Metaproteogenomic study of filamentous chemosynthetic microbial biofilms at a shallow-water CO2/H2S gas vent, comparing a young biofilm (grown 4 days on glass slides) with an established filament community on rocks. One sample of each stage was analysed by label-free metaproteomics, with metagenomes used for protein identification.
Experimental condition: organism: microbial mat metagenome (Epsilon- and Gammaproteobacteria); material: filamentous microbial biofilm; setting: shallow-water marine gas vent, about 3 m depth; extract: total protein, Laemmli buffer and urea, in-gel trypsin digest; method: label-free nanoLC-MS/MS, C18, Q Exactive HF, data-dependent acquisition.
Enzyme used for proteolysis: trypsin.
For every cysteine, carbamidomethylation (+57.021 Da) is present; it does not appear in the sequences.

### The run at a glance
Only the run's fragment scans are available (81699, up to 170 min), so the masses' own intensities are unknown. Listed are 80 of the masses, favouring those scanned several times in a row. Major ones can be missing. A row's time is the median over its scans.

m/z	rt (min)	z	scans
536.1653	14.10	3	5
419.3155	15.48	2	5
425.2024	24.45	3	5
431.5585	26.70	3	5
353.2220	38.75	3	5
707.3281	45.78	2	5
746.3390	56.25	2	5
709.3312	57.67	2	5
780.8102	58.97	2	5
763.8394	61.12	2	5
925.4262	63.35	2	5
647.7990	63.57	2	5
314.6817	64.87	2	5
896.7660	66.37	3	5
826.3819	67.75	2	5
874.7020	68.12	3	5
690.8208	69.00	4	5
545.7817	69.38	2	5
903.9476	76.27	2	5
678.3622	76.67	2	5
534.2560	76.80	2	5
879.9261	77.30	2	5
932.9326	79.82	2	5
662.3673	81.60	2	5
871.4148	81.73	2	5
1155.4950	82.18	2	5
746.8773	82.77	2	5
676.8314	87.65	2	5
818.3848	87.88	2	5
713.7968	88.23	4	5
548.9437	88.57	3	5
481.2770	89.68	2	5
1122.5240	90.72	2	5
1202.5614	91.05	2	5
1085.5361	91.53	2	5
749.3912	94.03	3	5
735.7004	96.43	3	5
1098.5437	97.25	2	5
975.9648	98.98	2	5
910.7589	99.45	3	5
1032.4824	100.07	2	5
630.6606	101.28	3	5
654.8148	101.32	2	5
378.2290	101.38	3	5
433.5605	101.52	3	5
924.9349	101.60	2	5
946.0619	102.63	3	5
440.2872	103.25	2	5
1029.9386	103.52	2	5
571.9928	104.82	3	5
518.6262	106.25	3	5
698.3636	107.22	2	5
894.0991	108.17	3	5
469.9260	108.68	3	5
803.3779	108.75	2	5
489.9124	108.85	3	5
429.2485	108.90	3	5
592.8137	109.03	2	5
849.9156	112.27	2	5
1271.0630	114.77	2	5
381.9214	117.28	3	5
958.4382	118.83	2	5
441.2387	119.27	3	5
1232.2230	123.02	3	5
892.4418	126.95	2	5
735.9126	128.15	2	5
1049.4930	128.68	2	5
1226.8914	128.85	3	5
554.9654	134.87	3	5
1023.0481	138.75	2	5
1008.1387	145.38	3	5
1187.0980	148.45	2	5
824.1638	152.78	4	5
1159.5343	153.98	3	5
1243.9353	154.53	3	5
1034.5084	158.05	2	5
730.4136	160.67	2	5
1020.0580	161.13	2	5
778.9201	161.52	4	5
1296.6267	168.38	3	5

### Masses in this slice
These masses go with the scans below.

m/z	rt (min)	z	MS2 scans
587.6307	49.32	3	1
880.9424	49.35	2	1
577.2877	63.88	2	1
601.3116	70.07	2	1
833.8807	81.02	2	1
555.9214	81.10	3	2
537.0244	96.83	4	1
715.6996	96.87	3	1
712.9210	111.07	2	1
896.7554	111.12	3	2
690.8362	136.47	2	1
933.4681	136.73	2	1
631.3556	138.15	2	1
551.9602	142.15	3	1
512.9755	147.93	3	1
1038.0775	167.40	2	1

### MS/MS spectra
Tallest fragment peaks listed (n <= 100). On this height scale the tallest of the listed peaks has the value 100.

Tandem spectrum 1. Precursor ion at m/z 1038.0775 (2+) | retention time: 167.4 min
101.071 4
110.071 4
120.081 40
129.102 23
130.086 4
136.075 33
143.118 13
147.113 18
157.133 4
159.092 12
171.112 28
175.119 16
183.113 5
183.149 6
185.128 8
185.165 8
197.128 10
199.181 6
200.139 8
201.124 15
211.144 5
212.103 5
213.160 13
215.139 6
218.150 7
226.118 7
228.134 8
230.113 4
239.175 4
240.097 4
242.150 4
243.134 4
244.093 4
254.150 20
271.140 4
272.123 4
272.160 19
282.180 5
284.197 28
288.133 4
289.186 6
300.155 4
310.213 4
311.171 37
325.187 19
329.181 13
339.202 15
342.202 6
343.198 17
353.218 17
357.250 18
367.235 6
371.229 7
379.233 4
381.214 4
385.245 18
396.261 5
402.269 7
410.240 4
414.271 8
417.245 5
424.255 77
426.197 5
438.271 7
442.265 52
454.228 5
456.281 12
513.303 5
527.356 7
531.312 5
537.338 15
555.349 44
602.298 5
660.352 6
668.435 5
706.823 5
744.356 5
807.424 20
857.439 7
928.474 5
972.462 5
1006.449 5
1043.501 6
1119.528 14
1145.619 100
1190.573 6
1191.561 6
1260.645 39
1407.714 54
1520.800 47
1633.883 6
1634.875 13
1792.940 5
Annotated peaks:
* 147.113 = y1
* 218.150 = y2
* 289.186 = y3
* 402.269 = y4
* 531.312 = y5
* 660.352 = y6
* 807.424 = y7
* 1145.619 = y10
* 1260.645 = y11
* 1407.714 = y12
* 1520.800 = y13
* 1633.883 = y14
* 171.112 = b2
* 284.197 = b3
* 371.229 = b4
* 442.265 = b5
* 555.349 = b6
* 668.435 = b7
* 129.102 = y1-18
* 130.086 = y1-17
* 200.139 = y2-18
* 201.124 = y2-17
* 272.160 = y3-17
* 385.245 = y4-17
* 513.303 = y5-18
* 353.218 = b4-18
* 424.255 = b5-18
* 537.338 = b6-18
* 143.118 = a2
* 414.271 = a5
* 527.356 = a6
* 157.133 = internal AI-28
* 185.128 = internal AI
* 185.165 = internal VL-28
* 213.160 = internal VL
* 215.139 = internal EL-28
* 226.118 = internal PQ
* 242.150 = internal QI
* 243.134 = internal EL
* 339.202 = internal PQI
* 454.228 = internal DPQI
* 744.356 = internal PQIFEE
* 101.071 = immonium Q
* 120.081 = immonium F
Match: AVLSAIIFDPQIFEELAAK, 99%

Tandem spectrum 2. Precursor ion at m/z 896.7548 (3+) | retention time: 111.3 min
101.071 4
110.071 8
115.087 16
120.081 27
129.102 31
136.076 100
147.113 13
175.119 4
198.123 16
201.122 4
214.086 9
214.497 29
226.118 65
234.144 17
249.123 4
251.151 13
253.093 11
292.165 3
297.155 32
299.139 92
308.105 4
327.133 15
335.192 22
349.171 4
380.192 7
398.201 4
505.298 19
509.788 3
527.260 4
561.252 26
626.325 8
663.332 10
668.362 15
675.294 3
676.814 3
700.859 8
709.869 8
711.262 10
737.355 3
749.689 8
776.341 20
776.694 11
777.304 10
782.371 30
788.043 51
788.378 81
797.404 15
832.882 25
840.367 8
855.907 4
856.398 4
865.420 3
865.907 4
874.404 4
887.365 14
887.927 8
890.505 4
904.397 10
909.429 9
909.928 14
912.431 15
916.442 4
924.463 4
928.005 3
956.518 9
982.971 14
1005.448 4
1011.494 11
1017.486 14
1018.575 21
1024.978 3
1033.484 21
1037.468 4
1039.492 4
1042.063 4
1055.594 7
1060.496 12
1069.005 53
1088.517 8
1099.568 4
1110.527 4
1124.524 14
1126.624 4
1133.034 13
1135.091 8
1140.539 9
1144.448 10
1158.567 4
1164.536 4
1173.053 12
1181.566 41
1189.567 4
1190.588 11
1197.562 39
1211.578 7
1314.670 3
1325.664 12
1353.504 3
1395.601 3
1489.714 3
Annotated peaks: none made
Match: none found

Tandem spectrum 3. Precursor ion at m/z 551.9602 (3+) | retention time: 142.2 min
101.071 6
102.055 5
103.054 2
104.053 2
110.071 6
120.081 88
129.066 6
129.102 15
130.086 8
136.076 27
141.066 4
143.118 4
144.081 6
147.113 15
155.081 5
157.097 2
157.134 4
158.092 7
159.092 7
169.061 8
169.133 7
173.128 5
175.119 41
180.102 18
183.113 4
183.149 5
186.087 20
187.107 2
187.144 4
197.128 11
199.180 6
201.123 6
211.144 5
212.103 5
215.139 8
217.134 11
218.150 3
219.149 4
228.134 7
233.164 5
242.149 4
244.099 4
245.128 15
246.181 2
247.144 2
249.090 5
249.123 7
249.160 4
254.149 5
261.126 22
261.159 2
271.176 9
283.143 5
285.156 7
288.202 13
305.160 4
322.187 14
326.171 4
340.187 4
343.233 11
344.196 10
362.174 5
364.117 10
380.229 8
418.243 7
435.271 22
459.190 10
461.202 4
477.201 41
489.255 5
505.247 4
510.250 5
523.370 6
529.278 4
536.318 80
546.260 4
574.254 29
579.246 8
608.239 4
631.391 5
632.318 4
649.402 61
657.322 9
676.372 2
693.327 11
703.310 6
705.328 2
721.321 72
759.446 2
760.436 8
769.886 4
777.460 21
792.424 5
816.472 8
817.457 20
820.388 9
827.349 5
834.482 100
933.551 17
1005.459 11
Annotated peaks:
* 175.119 = y1
* 288.202 = y2
* 435.271 = y3
* 536.318 = y4
* 649.402 = y5
* 777.460 = y6
* 834.482 = y7
* 933.551 = y8
* 261.126 = b2
* 362.174 = b3
* 477.201 = b4
* 574.254 = b5
* 721.321 = b6
* 820.388 = b7
* 158.092 = y1-17
* 271.176 = y2-17
* 418.243 = y3-17
* 631.391 = y5-18
* 759.446 = y6-18
* 760.436 = y6-17
* 380.229 = y6-18^2
* 816.472 = y7-18
* 817.457 = y7-17
* 197.128 = b2-64
* 459.190 = b4-18
* 657.322 = b6-64
* 703.310 = b6-18
* 546.260 = a5
* 693.327 = a6
* 129.102 = internal VG-28
* 157.097 = internal VG
* 186.087 = internal GQ
* 187.144 = internal LT-28
* 215.139 = internal LT
* 217.134 = internal PF-28
* 219.149 = internal FV-28
* 233.164 = internal FI-28
* 242.149 = internal QL
* 245.128 = internal PF
* 247.144 = internal FV
* 249.090 = internal M[Oxidation]T
* 249.123 = internal TF
* 261.159 = internal FI
* 285.156 = internal VGQ
* 344.196 = internal PFV
* 364.117 = internal M[Oxidation]TD
* 461.202 = internal TDPF
* 529.278 = internal PFVGQ
* 101.071 = immonium Q
* 104.053 = immonium M
* 120.081 = immonium F
Match: IM[Oxidation]TDPFVGQLTFIR, 99%

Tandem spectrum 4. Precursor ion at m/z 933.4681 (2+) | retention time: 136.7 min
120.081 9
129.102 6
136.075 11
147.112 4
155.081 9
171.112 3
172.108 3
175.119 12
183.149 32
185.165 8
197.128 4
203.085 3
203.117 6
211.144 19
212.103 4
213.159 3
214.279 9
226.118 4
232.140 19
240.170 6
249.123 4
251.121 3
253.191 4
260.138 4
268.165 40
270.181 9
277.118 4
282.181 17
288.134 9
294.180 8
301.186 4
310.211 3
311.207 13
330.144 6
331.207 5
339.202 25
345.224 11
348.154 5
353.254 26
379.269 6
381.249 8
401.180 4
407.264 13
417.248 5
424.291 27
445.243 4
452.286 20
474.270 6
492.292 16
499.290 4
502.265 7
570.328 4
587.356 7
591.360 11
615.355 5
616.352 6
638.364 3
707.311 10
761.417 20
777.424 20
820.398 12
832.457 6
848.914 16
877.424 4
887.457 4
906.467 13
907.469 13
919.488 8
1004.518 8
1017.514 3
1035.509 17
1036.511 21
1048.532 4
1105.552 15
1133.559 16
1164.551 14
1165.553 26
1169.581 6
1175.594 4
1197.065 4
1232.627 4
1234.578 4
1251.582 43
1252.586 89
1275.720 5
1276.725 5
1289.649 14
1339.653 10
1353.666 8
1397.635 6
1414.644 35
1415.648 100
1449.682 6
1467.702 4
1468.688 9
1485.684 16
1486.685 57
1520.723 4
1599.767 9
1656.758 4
Annotated peaks:
* 175.119 = y1
* 232.140 = y2
* 345.224 = y3
* 492.292 = y4
* 591.360 = y5
* 777.424 = y7
* 906.467 = y8
* 1035.509 = y9
* 1164.551 = y10
* 1251.582 = y11
* 1414.644 = y12
* 1485.684 = y13
* 171.112 = b2
* 268.165 = b3
* 381.249 = b4
* 452.286 = b5
* 615.355 = b6
* 240.170 = a3
* 353.254 = a4
* 424.291 = a5
* 587.356 = a6
* 282.181 = internal PLA
* 339.202 = internal GPLA
* 417.248 = internal VFLG
* 445.243 = internal PLAY
* 120.081 = immonium F
* 136.075 = immonium Y
* 907.469 = y8 iso1
* 1036.511 = y9 iso1
Match: LGPLAYSEEEGEVFLGR, 99%

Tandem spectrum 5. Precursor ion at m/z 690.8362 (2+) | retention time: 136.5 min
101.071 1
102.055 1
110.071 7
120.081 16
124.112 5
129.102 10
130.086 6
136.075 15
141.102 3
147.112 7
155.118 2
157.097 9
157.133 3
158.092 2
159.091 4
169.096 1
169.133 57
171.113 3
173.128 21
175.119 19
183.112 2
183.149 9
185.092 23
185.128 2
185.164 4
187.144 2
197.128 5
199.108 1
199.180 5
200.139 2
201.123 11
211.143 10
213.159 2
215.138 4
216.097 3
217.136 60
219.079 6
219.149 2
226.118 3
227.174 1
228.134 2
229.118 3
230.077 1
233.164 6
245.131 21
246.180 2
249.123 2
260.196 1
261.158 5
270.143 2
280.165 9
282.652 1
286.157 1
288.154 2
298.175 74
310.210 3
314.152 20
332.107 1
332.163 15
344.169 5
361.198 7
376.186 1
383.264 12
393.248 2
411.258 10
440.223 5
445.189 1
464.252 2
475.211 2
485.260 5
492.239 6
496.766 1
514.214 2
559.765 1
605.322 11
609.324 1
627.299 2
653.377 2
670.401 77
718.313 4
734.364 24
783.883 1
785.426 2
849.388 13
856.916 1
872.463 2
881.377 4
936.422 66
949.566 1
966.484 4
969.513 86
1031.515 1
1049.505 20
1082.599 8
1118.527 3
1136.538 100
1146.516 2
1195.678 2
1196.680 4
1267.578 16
Annotated peaks: none made
Match: no reliable match

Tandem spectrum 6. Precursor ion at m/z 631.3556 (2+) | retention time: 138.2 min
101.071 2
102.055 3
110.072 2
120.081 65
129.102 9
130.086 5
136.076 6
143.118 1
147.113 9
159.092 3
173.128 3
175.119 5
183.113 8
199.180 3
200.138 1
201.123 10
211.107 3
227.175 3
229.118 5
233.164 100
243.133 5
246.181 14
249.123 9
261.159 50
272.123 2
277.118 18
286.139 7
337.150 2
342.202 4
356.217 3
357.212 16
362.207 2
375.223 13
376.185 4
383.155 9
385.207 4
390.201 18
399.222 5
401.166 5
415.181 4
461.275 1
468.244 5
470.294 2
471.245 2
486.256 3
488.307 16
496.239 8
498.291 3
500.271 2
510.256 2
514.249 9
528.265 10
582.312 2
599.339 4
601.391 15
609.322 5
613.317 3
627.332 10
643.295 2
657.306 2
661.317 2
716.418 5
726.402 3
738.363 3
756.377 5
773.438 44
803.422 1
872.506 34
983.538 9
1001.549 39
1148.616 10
Annotated peaks:
* 147.113 = y1
* 246.181 = y2
* 375.223 = y3
* 488.307 = y4
* 601.391 = y5
* 716.418 = y6
* 773.438 = y7
* 872.506 = y8
* 1001.549 = y9
* 1148.616 = y10
* 261.159 = b2
* 390.201 = b3
* 661.317 = b6
* 129.102 = y1-18
* 130.086 = y1-17
* 357.212 = y3-18
* 470.294 = y4-18
* 983.538 = y9-18
* 233.164 = a2
* 362.207 = a3
* 199.180 = internal II-28
* 201.123 = internal EV-28
* 211.107 = internal EV-18
* 227.175 = internal II
* 229.118 = internal EV
* 243.133 = internal IE
* 249.123 = internal FE-28
* 272.123 = internal VGD
* 277.118 = internal FE
* 286.139 = internal EVG
* 342.202 = internal DII
* 356.217 = internal IIE
* 376.185 = internal FEV
* 385.207 = internal VGDI
* 399.222 = internal GDII
* 401.166 = internal EVGD
* 471.245 = internal DIIE
* 102.055 = immonium E
* 120.081 = immonium F
Match: LFEVGDIIEVK, 99%

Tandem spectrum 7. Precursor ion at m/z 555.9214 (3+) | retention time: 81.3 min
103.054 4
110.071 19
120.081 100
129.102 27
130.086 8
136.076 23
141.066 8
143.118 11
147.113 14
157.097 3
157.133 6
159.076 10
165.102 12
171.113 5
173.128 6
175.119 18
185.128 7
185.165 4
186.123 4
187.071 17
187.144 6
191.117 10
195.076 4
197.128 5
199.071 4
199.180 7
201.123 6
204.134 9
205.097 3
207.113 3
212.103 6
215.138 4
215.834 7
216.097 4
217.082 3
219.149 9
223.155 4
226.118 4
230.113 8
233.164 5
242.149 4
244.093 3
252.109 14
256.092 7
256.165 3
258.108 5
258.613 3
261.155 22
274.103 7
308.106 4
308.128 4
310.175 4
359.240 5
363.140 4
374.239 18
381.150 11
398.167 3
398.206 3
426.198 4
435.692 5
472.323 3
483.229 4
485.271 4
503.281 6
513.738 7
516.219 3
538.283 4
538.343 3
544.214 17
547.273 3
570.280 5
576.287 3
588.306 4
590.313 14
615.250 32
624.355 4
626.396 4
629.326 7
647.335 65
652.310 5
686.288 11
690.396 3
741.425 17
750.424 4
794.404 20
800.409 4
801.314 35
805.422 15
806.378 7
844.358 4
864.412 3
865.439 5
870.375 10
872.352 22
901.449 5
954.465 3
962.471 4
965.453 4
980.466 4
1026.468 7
Annotated peaks:
* 147.113 = y1
* 204.134 = y2
* 261.155 = y3
* 374.239 = y4
* 865.439 = y9
* 980.466 = y10
* 252.109 = b2
* 381.150 = b3
* 544.214 = b4
* 615.250 = b5
* 308.128 = b5^2
* 686.288 = b6
* 801.314 = b7
* 129.102 = y1-18
* 130.086 = y1-17
* 186.123 = y2-18
* 363.140 = b3-18
* 516.219 = a4
* 216.097 = internal GSA
* 242.149 = internal ALG
* 258.108 = internal AAD
* 110.071 = immonium H
* 120.081 = immonium F
* 136.076 = immonium Y
Match: HNEYAADEFGSALGGK, 99%

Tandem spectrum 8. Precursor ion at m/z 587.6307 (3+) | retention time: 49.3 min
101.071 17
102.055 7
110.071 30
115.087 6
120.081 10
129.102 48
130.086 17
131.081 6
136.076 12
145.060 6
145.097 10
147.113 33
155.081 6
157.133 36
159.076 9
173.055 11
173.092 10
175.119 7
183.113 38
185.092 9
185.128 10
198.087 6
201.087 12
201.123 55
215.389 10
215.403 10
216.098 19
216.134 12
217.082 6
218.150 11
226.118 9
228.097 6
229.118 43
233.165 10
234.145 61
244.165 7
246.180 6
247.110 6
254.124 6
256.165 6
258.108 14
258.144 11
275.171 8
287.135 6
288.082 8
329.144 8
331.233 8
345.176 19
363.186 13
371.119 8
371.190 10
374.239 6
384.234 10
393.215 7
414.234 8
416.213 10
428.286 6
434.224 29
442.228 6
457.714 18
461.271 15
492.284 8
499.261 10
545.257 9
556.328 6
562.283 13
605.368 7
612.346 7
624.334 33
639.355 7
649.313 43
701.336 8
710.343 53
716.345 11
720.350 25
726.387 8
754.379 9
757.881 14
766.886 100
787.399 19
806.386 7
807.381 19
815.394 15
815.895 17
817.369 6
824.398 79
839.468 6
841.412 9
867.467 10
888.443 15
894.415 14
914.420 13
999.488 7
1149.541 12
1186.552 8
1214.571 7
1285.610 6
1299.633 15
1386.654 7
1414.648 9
Annotated peaks:
* 147.113 = y1
* 234.145 = y2
* 363.186 = y3
* 434.224 = y4
* 562.283 = y5
* 649.313 = y6
* 720.350 = y7
* 807.381 = y8
* 894.415 = y9
* 1149.541 = y12
* 710.343 = y14^2
* 766.886 = y15^2
* 824.398 = y16^2
* 229.118 = b2
* 612.346 = b5
* 867.467 = b8
* 129.102 = y1-18
* 130.086 = y1-17
* 216.134 = y2-18
* 345.176 = y3-18
* 173.092 = y3-18^2
* 416.213 = y4-18
* 545.257 = y5-17
* 701.336 = y14-18^2
* 757.881 = y15-18^2
* 815.394 = y16-18^2
* 201.123 = a2
* 839.468 = a8
* 131.081 = internal SA-28
* 159.076 = internal SA
* 185.092 = internal PS
* 198.087 = internal SQ-18
* 201.087 = internal AE
* 216.098 = internal SQ
* 217.082 = internal ES
* 287.135 = internal ASQ
* 329.144 = internal QAE
* 384.234 = internal INR
* 499.261 = internal DINR
* 101.071 = immonium Q
* 102.055 = immonium E
* 815.895 = y16-18^2 iso1
Match: LDINRPSASSASQAESK, 99%

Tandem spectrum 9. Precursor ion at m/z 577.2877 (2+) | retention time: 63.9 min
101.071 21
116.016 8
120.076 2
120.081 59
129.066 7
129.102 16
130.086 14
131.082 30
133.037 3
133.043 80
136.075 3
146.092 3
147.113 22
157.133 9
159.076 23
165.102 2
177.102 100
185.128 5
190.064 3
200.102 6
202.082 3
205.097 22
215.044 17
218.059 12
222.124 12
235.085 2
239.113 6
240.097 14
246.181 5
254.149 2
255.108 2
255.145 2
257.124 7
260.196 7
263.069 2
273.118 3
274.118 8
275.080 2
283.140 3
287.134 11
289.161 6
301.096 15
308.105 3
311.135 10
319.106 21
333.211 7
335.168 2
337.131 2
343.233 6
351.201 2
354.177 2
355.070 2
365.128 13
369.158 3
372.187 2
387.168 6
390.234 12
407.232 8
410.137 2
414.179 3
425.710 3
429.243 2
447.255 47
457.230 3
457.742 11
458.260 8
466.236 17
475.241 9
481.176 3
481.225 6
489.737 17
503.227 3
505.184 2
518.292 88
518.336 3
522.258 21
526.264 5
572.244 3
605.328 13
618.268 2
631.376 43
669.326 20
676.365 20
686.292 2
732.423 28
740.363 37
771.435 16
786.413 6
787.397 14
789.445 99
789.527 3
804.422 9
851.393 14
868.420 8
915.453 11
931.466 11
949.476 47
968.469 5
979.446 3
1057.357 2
Annotated peaks:
* 147.113 = y1
* 246.181 = y2
* 333.211 = y3
* 390.234 = y4
* 447.255 = y5
* 518.292 = y6
* 631.376 = y7
* 732.423 = y8
* 789.445 = y9
* 949.476 = y10
* 475.241 = y10^2
* 205.097 = b2
* 365.128 = b3
* 129.102 = y1-18
* 130.086 = y1-17
* 429.243 = y5-18
* 771.435 = y9-18
* 931.466 = y10-18
* 466.236 = y10-18^2
* 505.184 = b5-18
* 618.268 = b6-18
* 177.102 = a2
* 337.131 = a3
* 101.071 = internal AG-28
* 129.066 = internal AG
* 131.082 = internal GT-28
* 157.133 = internal IA-28
* 159.076 = internal GT
* 185.128 = internal IA
* 190.064 = internal CG-28
* 202.082 = internal GGS
* 218.059 = internal CG
* 273.118 = internal AGGS
* 301.096 = internal CGT-18
* 308.105 = internal FC
* 319.106 = internal CGT
* 120.081 = immonium F
* 133.043 = immonium C(cam)
Match: GFCGTIAGGSVK, 99%

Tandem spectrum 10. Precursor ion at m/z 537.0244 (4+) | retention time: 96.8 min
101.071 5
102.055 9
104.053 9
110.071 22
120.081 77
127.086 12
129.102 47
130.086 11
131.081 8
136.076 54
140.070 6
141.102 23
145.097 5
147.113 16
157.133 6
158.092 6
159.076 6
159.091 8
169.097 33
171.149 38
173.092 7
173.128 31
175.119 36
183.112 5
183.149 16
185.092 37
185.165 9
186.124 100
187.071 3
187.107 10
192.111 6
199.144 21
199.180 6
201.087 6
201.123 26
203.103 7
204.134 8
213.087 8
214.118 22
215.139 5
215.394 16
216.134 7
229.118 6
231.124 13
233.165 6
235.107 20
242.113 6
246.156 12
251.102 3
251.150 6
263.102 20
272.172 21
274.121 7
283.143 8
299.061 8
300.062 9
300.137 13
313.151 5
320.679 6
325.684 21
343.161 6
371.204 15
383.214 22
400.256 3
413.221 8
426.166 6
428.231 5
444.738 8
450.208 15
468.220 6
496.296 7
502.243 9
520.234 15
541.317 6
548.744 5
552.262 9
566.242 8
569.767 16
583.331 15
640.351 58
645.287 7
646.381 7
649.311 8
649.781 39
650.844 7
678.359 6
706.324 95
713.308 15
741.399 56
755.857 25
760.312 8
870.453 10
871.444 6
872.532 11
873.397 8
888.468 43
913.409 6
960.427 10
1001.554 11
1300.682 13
Annotated peaks:
* 175.119 = y1
* 246.156 = y2
* 383.214 = y3
* 192.111 = y3^2
* 496.296 = y4
* 583.331 = y5
* 640.351 = y6
* 320.679 = y6^2
* 741.399 = y7
* 371.204 = y7^2
* 888.468 = y8
* 444.738 = y8^2
* 1001.554 = y9
* 1300.682 = y12
* 650.844 = y12^2
* 214.118 = b2
* 343.161 = b3
* 158.092 = y1-17
* 870.453 = y8-18
* 871.444 = y8-17
* 186.124 = a2
* 300.137 = internal PAM
* 413.221 = internal PAML
* 428.231 = internal KPAM
* 102.055 = immonium E
* 104.053 = immonium M
* 110.071 = immonium H
* 120.081 = immonium F
Match: NVETADSKPAMLFTGSIHAR, 99%

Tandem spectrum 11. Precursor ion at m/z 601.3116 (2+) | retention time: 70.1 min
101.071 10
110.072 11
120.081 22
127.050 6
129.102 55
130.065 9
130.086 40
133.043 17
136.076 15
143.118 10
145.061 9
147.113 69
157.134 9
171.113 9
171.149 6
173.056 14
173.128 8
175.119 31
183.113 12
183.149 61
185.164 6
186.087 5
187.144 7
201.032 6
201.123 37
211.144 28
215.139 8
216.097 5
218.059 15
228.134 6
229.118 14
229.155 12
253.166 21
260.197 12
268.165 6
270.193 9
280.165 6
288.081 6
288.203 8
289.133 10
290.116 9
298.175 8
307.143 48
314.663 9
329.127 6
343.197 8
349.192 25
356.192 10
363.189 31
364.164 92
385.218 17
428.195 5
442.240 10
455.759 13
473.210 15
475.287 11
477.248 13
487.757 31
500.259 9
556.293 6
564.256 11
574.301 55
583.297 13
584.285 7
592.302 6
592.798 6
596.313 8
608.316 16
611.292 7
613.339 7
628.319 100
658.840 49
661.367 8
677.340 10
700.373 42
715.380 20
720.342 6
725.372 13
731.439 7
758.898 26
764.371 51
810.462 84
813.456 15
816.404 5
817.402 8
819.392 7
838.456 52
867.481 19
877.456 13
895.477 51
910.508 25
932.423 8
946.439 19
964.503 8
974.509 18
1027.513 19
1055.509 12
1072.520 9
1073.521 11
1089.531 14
Annotated peaks:
* 147.113 = y1
* 307.143 = y2
* 364.164 = y3
* 477.248 = y4
* 574.301 = y5
* 817.402 = y7
* 932.423 = y8
* 270.193 = b2
* 385.218 = b3
* 442.240 = b4
* 628.319 = b5
* 314.663 = b5^2
* 725.372 = b6
* 363.189 = b6^2
* 838.456 = b7
* 895.477 = b8
* 1055.509 = b9
* 129.102 = y1-18
* 130.086 = y1-17
* 289.133 = y2-18
* 290.116 = y2-17
* 253.166 = b2-17
* 611.292 = b5-17
* 810.462 = a7
* 867.481 = a8
* 1027.513 = a9
* 592.302 = p-18^2
* 592.798 = p-17^2
* 268.165 = internal PIG
* 428.195 = internal PIGC
* 133.043 = immonium C(cam)
Match: IRDGWPIGCK, 99%

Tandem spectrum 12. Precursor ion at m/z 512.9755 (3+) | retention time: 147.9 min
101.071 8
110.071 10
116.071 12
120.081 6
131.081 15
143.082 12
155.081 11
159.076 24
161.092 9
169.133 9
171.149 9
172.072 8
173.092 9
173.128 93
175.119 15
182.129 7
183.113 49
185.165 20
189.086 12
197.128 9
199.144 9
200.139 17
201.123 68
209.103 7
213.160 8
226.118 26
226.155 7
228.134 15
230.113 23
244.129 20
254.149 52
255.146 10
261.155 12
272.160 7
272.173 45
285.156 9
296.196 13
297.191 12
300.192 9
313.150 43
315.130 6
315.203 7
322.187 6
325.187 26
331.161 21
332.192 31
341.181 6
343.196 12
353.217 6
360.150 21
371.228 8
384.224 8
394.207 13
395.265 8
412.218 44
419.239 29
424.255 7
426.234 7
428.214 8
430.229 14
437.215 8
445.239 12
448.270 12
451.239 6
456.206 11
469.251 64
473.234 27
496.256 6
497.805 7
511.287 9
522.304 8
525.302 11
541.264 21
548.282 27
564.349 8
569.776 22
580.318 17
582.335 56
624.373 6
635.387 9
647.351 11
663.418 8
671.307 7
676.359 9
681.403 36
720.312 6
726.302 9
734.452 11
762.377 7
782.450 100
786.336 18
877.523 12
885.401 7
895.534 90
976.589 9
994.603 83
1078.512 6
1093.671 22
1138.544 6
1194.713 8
Annotated peaks:
* 261.155 = y3
* 131.081 = y3^2
* 332.192 = y4
* 469.251 = y5
* 582.335 = y6
* 681.403 = y7
* 782.450 = y8
* 895.534 = y9
* 448.270 = y9^2
* 994.603 = y10
* 497.805 = y10^2
* 1093.671 = y11
* 1194.713 = y12
* 201.123 = b2
* 272.160 = b3
* 343.196 = b4
* 244.129 = y3-17
* 877.523 = y9-18
* 976.589 = y10-18
* 183.113 = b2-18
* 254.149 = b3-18
* 325.187 = b4-18
* 426.234 = b5-18
* 525.302 = b6-18
* 624.373 = b7-18
* 173.128 = a2
* 315.203 = a4
* 143.082 = internal AA
* 155.081 = internal AT-18
* 159.076 = internal SA
* 171.149 = internal VV-28
* 173.092 = internal AT
* 185.165 = internal VL-28
* 199.144 = internal VV
* 209.103 = internal HA
* 213.160 = internal VL
* 230.113 = internal SAA
* 300.192 = internal TVV
* 322.187 = internal LHA
* 331.161 = internal SAAT
* 371.228 = internal ATVV
* 110.071 = immonium H
Match: ISAATVVLTVLHAGGK, 99%

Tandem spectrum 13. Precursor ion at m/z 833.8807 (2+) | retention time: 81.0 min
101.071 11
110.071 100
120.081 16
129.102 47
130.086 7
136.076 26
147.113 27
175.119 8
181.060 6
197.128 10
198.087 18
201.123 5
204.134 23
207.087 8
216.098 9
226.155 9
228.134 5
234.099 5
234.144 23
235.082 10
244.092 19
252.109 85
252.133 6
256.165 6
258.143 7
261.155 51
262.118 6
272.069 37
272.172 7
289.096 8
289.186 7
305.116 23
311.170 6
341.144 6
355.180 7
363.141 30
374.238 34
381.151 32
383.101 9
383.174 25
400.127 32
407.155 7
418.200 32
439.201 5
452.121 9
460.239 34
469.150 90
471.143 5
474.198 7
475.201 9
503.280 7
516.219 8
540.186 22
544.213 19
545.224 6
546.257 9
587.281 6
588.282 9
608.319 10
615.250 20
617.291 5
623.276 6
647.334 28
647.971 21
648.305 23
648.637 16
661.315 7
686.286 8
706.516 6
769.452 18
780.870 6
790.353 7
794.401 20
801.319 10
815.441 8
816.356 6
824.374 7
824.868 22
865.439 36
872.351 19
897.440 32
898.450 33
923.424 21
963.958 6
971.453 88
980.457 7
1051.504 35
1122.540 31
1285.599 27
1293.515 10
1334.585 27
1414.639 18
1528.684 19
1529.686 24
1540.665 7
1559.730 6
Annotated peaks:
* 147.113 = y1
* 204.134 = y2
* 261.155 = y3
* 374.238 = y4
* 865.439 = y9
* 980.457 = y10
* 1051.504 = y11
* 1122.540 = y12
* 1285.599 = y13
* 1414.639 = y14
* 1528.684 = y15
* 252.109 = b2
* 381.151 = b3
* 544.213 = b4
* 615.250 = b5
* 686.286 = b6
* 801.319 = b7
* 129.102 = y1-18
* 130.086 = y1-17
* 234.099 = b2-18
* 235.082 = b2-17
* 363.141 = b3-18
* 516.219 = a4
* 824.374 = p-18^2
* 824.868 = p-17^2
* 198.087 = internal GSA-18
* 216.098 = internal GSA
* 228.134 = internal LGG
* 407.155 = internal NEY
* 110.071 = immonium H
* 120.081 = immonium F
* 136.076 = immonium Y
* 1529.686 = y15 iso1
Match: HNEYAADEFGSALGGK at M+1, 99%

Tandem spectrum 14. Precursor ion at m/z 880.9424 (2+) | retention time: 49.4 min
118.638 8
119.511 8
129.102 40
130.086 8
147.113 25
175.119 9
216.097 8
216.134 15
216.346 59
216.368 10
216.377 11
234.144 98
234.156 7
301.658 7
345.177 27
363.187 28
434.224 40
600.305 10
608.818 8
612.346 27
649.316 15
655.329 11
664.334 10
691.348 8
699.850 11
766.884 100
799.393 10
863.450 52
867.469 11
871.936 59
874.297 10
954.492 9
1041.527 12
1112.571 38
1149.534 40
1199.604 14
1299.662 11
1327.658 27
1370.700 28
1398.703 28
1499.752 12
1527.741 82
Same neutral mass as scan 8, at another charge and at about the same time. Shared peaks include scan 8's b8, y1, y2, y3, y4, y6, y12 and y15^2.
Annotated peaks:
* 147.113 = y1
* 234.144 = y2
* 363.187 = y3
* 434.224 = y4
* 649.316 = y6
* 1149.534 = y12
* 766.884 = y15^2
* 612.346 = b5
* 867.469 = b8
* 954.492 = b9
* 1041.527 = b10
* 1112.571 = b11
* 1199.604 = b12
* 600.305 = b12^2
* 1327.658 = b13
* 664.334 = b13^2
* 1398.703 = b14
* 699.850 = b14^2
* 1527.741 = b15
* 129.102 = y1-18
* 130.086 = y1-17
* 216.134 = y2-18
* 345.177 = y3-18
* 655.329 = b13-18^2
* 691.348 = b14-17^2
* 1299.662 = a13
* 1370.700 = a14
* 1499.752 = a15
* 871.936 = p-18^2
* 216.097 = internal SQ
Match: LDINRPSASSASQAESK, 99%

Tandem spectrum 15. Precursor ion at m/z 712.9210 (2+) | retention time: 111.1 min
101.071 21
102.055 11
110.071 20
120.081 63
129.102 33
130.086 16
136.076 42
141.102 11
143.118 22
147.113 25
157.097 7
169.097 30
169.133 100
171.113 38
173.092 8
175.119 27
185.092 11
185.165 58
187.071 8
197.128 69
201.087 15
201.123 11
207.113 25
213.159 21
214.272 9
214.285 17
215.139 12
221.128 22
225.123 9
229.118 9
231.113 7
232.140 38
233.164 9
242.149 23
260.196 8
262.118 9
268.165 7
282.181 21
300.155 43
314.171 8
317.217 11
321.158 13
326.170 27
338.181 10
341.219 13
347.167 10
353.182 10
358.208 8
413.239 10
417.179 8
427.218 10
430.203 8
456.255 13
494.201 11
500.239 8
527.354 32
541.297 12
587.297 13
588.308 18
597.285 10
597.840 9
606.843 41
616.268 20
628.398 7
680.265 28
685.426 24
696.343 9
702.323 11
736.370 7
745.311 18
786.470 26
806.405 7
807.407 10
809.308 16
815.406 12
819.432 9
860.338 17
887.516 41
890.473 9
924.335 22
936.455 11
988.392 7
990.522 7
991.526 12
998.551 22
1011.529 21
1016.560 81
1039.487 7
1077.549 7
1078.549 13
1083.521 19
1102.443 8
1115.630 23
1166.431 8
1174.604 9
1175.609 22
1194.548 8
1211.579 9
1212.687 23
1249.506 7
Annotated peaks:
* 147.113 = y1
* 260.196 = y2
* 317.217 = y3
* 527.354 = y5
* 628.398 = y6
* 685.426 = y7
* 786.470 = y8
* 887.516 = y9
* 1016.560 = y10
* 1115.630 = y11
* 1212.687 = y12
* 606.843 = y12^2
* 213.159 = b2
* 129.102 = y1-18
* 130.086 = y1-17
* 998.551 = y10-18
* 597.840 = y12-18^2
* 185.165 = a2
* 268.165 = internal PIG
* 326.170 = internal PVE
* 427.218 = internal PVET
* 102.055 = immonium E
Match: LVPVETTGTPIGLK, 99%

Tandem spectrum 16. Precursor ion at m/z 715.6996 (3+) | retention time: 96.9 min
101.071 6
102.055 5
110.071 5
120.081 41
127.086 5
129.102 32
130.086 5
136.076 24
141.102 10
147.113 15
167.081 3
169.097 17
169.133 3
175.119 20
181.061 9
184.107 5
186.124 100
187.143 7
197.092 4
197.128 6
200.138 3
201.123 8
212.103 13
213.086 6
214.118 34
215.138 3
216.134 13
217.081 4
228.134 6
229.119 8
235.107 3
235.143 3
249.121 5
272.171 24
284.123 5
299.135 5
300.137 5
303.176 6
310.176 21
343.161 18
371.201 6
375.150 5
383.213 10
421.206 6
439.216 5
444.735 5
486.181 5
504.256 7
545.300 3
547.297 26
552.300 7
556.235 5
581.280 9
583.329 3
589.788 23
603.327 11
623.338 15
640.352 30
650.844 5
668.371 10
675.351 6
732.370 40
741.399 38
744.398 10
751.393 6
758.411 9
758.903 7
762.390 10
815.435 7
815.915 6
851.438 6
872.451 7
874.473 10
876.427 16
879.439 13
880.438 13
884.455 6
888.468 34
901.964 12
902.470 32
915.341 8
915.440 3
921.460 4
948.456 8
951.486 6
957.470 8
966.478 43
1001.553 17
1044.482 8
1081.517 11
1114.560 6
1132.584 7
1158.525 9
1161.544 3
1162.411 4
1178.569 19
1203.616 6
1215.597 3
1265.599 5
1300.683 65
The same neutral mass as scan 10, at another charge and at about the same time. Shared peaks include scan 10's y6, y7, y7^2, y8, y8^2, y9, y12 and y12^2.
Annotated peaks:
* 175.119 = y1
* 383.213 = y3
* 583.329 = y5
* 640.352 = y6
* 741.399 = y7
* 371.201 = y7^2
* 888.468 = y8
* 444.735 = y8^2
* 1001.553 = y9
* 1132.584 = y10
* 1203.616 = y11
* 1300.683 = y12
* 650.844 = y12^2
* 758.411 = y14^2
* 815.915 = y15^2
* 851.438 = y16^2
* 901.964 = y17^2
* 966.478 = y18^2
* 214.118 = b2
* 343.161 = b3
* 957.470 = y18-18^2
* 197.092 = b2-17
* 186.124 = a2
* 141.102 = internal PA-28
* 169.097 = internal PA
* 201.123 = internal SI
* 216.134 = internal SK
* 229.119 = internal VE
* 249.121 = internal FT
* 300.137 = internal PAM
* 375.150 = internal TADS
* 102.055 = immonium E
* 110.071 = immonium H
* 120.081 = immonium F
Match: NVETADSKPAMLFTGSIHAR, 99%
Apparently also in the isolation window: GGLDLTKDDENINSQPFQR, charge 3, m/z 716.35; its peaks: b3 228.134, y2 303.176, y4 547.297, y6 762.390, y7 876.427, b9 915.440, b10 1044.482, b11 1158.525

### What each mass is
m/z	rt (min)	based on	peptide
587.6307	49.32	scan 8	LDINRPSASSASQAESK
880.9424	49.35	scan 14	LDINRPSASSASQAESK
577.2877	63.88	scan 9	GFCGTIAGGSVK
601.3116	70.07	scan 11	IRDGWPIGCK
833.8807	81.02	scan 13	HNEYAADEFGSALGGK at M+1
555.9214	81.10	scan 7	HNEYAADEFGSALGGK
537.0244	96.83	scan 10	NVETADSKPAMLFTGSIHAR
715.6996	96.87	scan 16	NVETADSKPAMLFTGSIHAR
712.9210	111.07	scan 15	LVPVETTGTPIGLK
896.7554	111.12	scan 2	unknown
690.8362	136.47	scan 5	unknown
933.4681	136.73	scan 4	LGPLAYSEEEGEVFLGR
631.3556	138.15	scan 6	LFEVGDIIEVK
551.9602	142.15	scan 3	IM[Oxidation]TDPFVGQLTFIR
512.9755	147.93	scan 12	ISAATVVLTVLHAGGK
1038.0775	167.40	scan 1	AVLSAIIFDPQIFEELAAK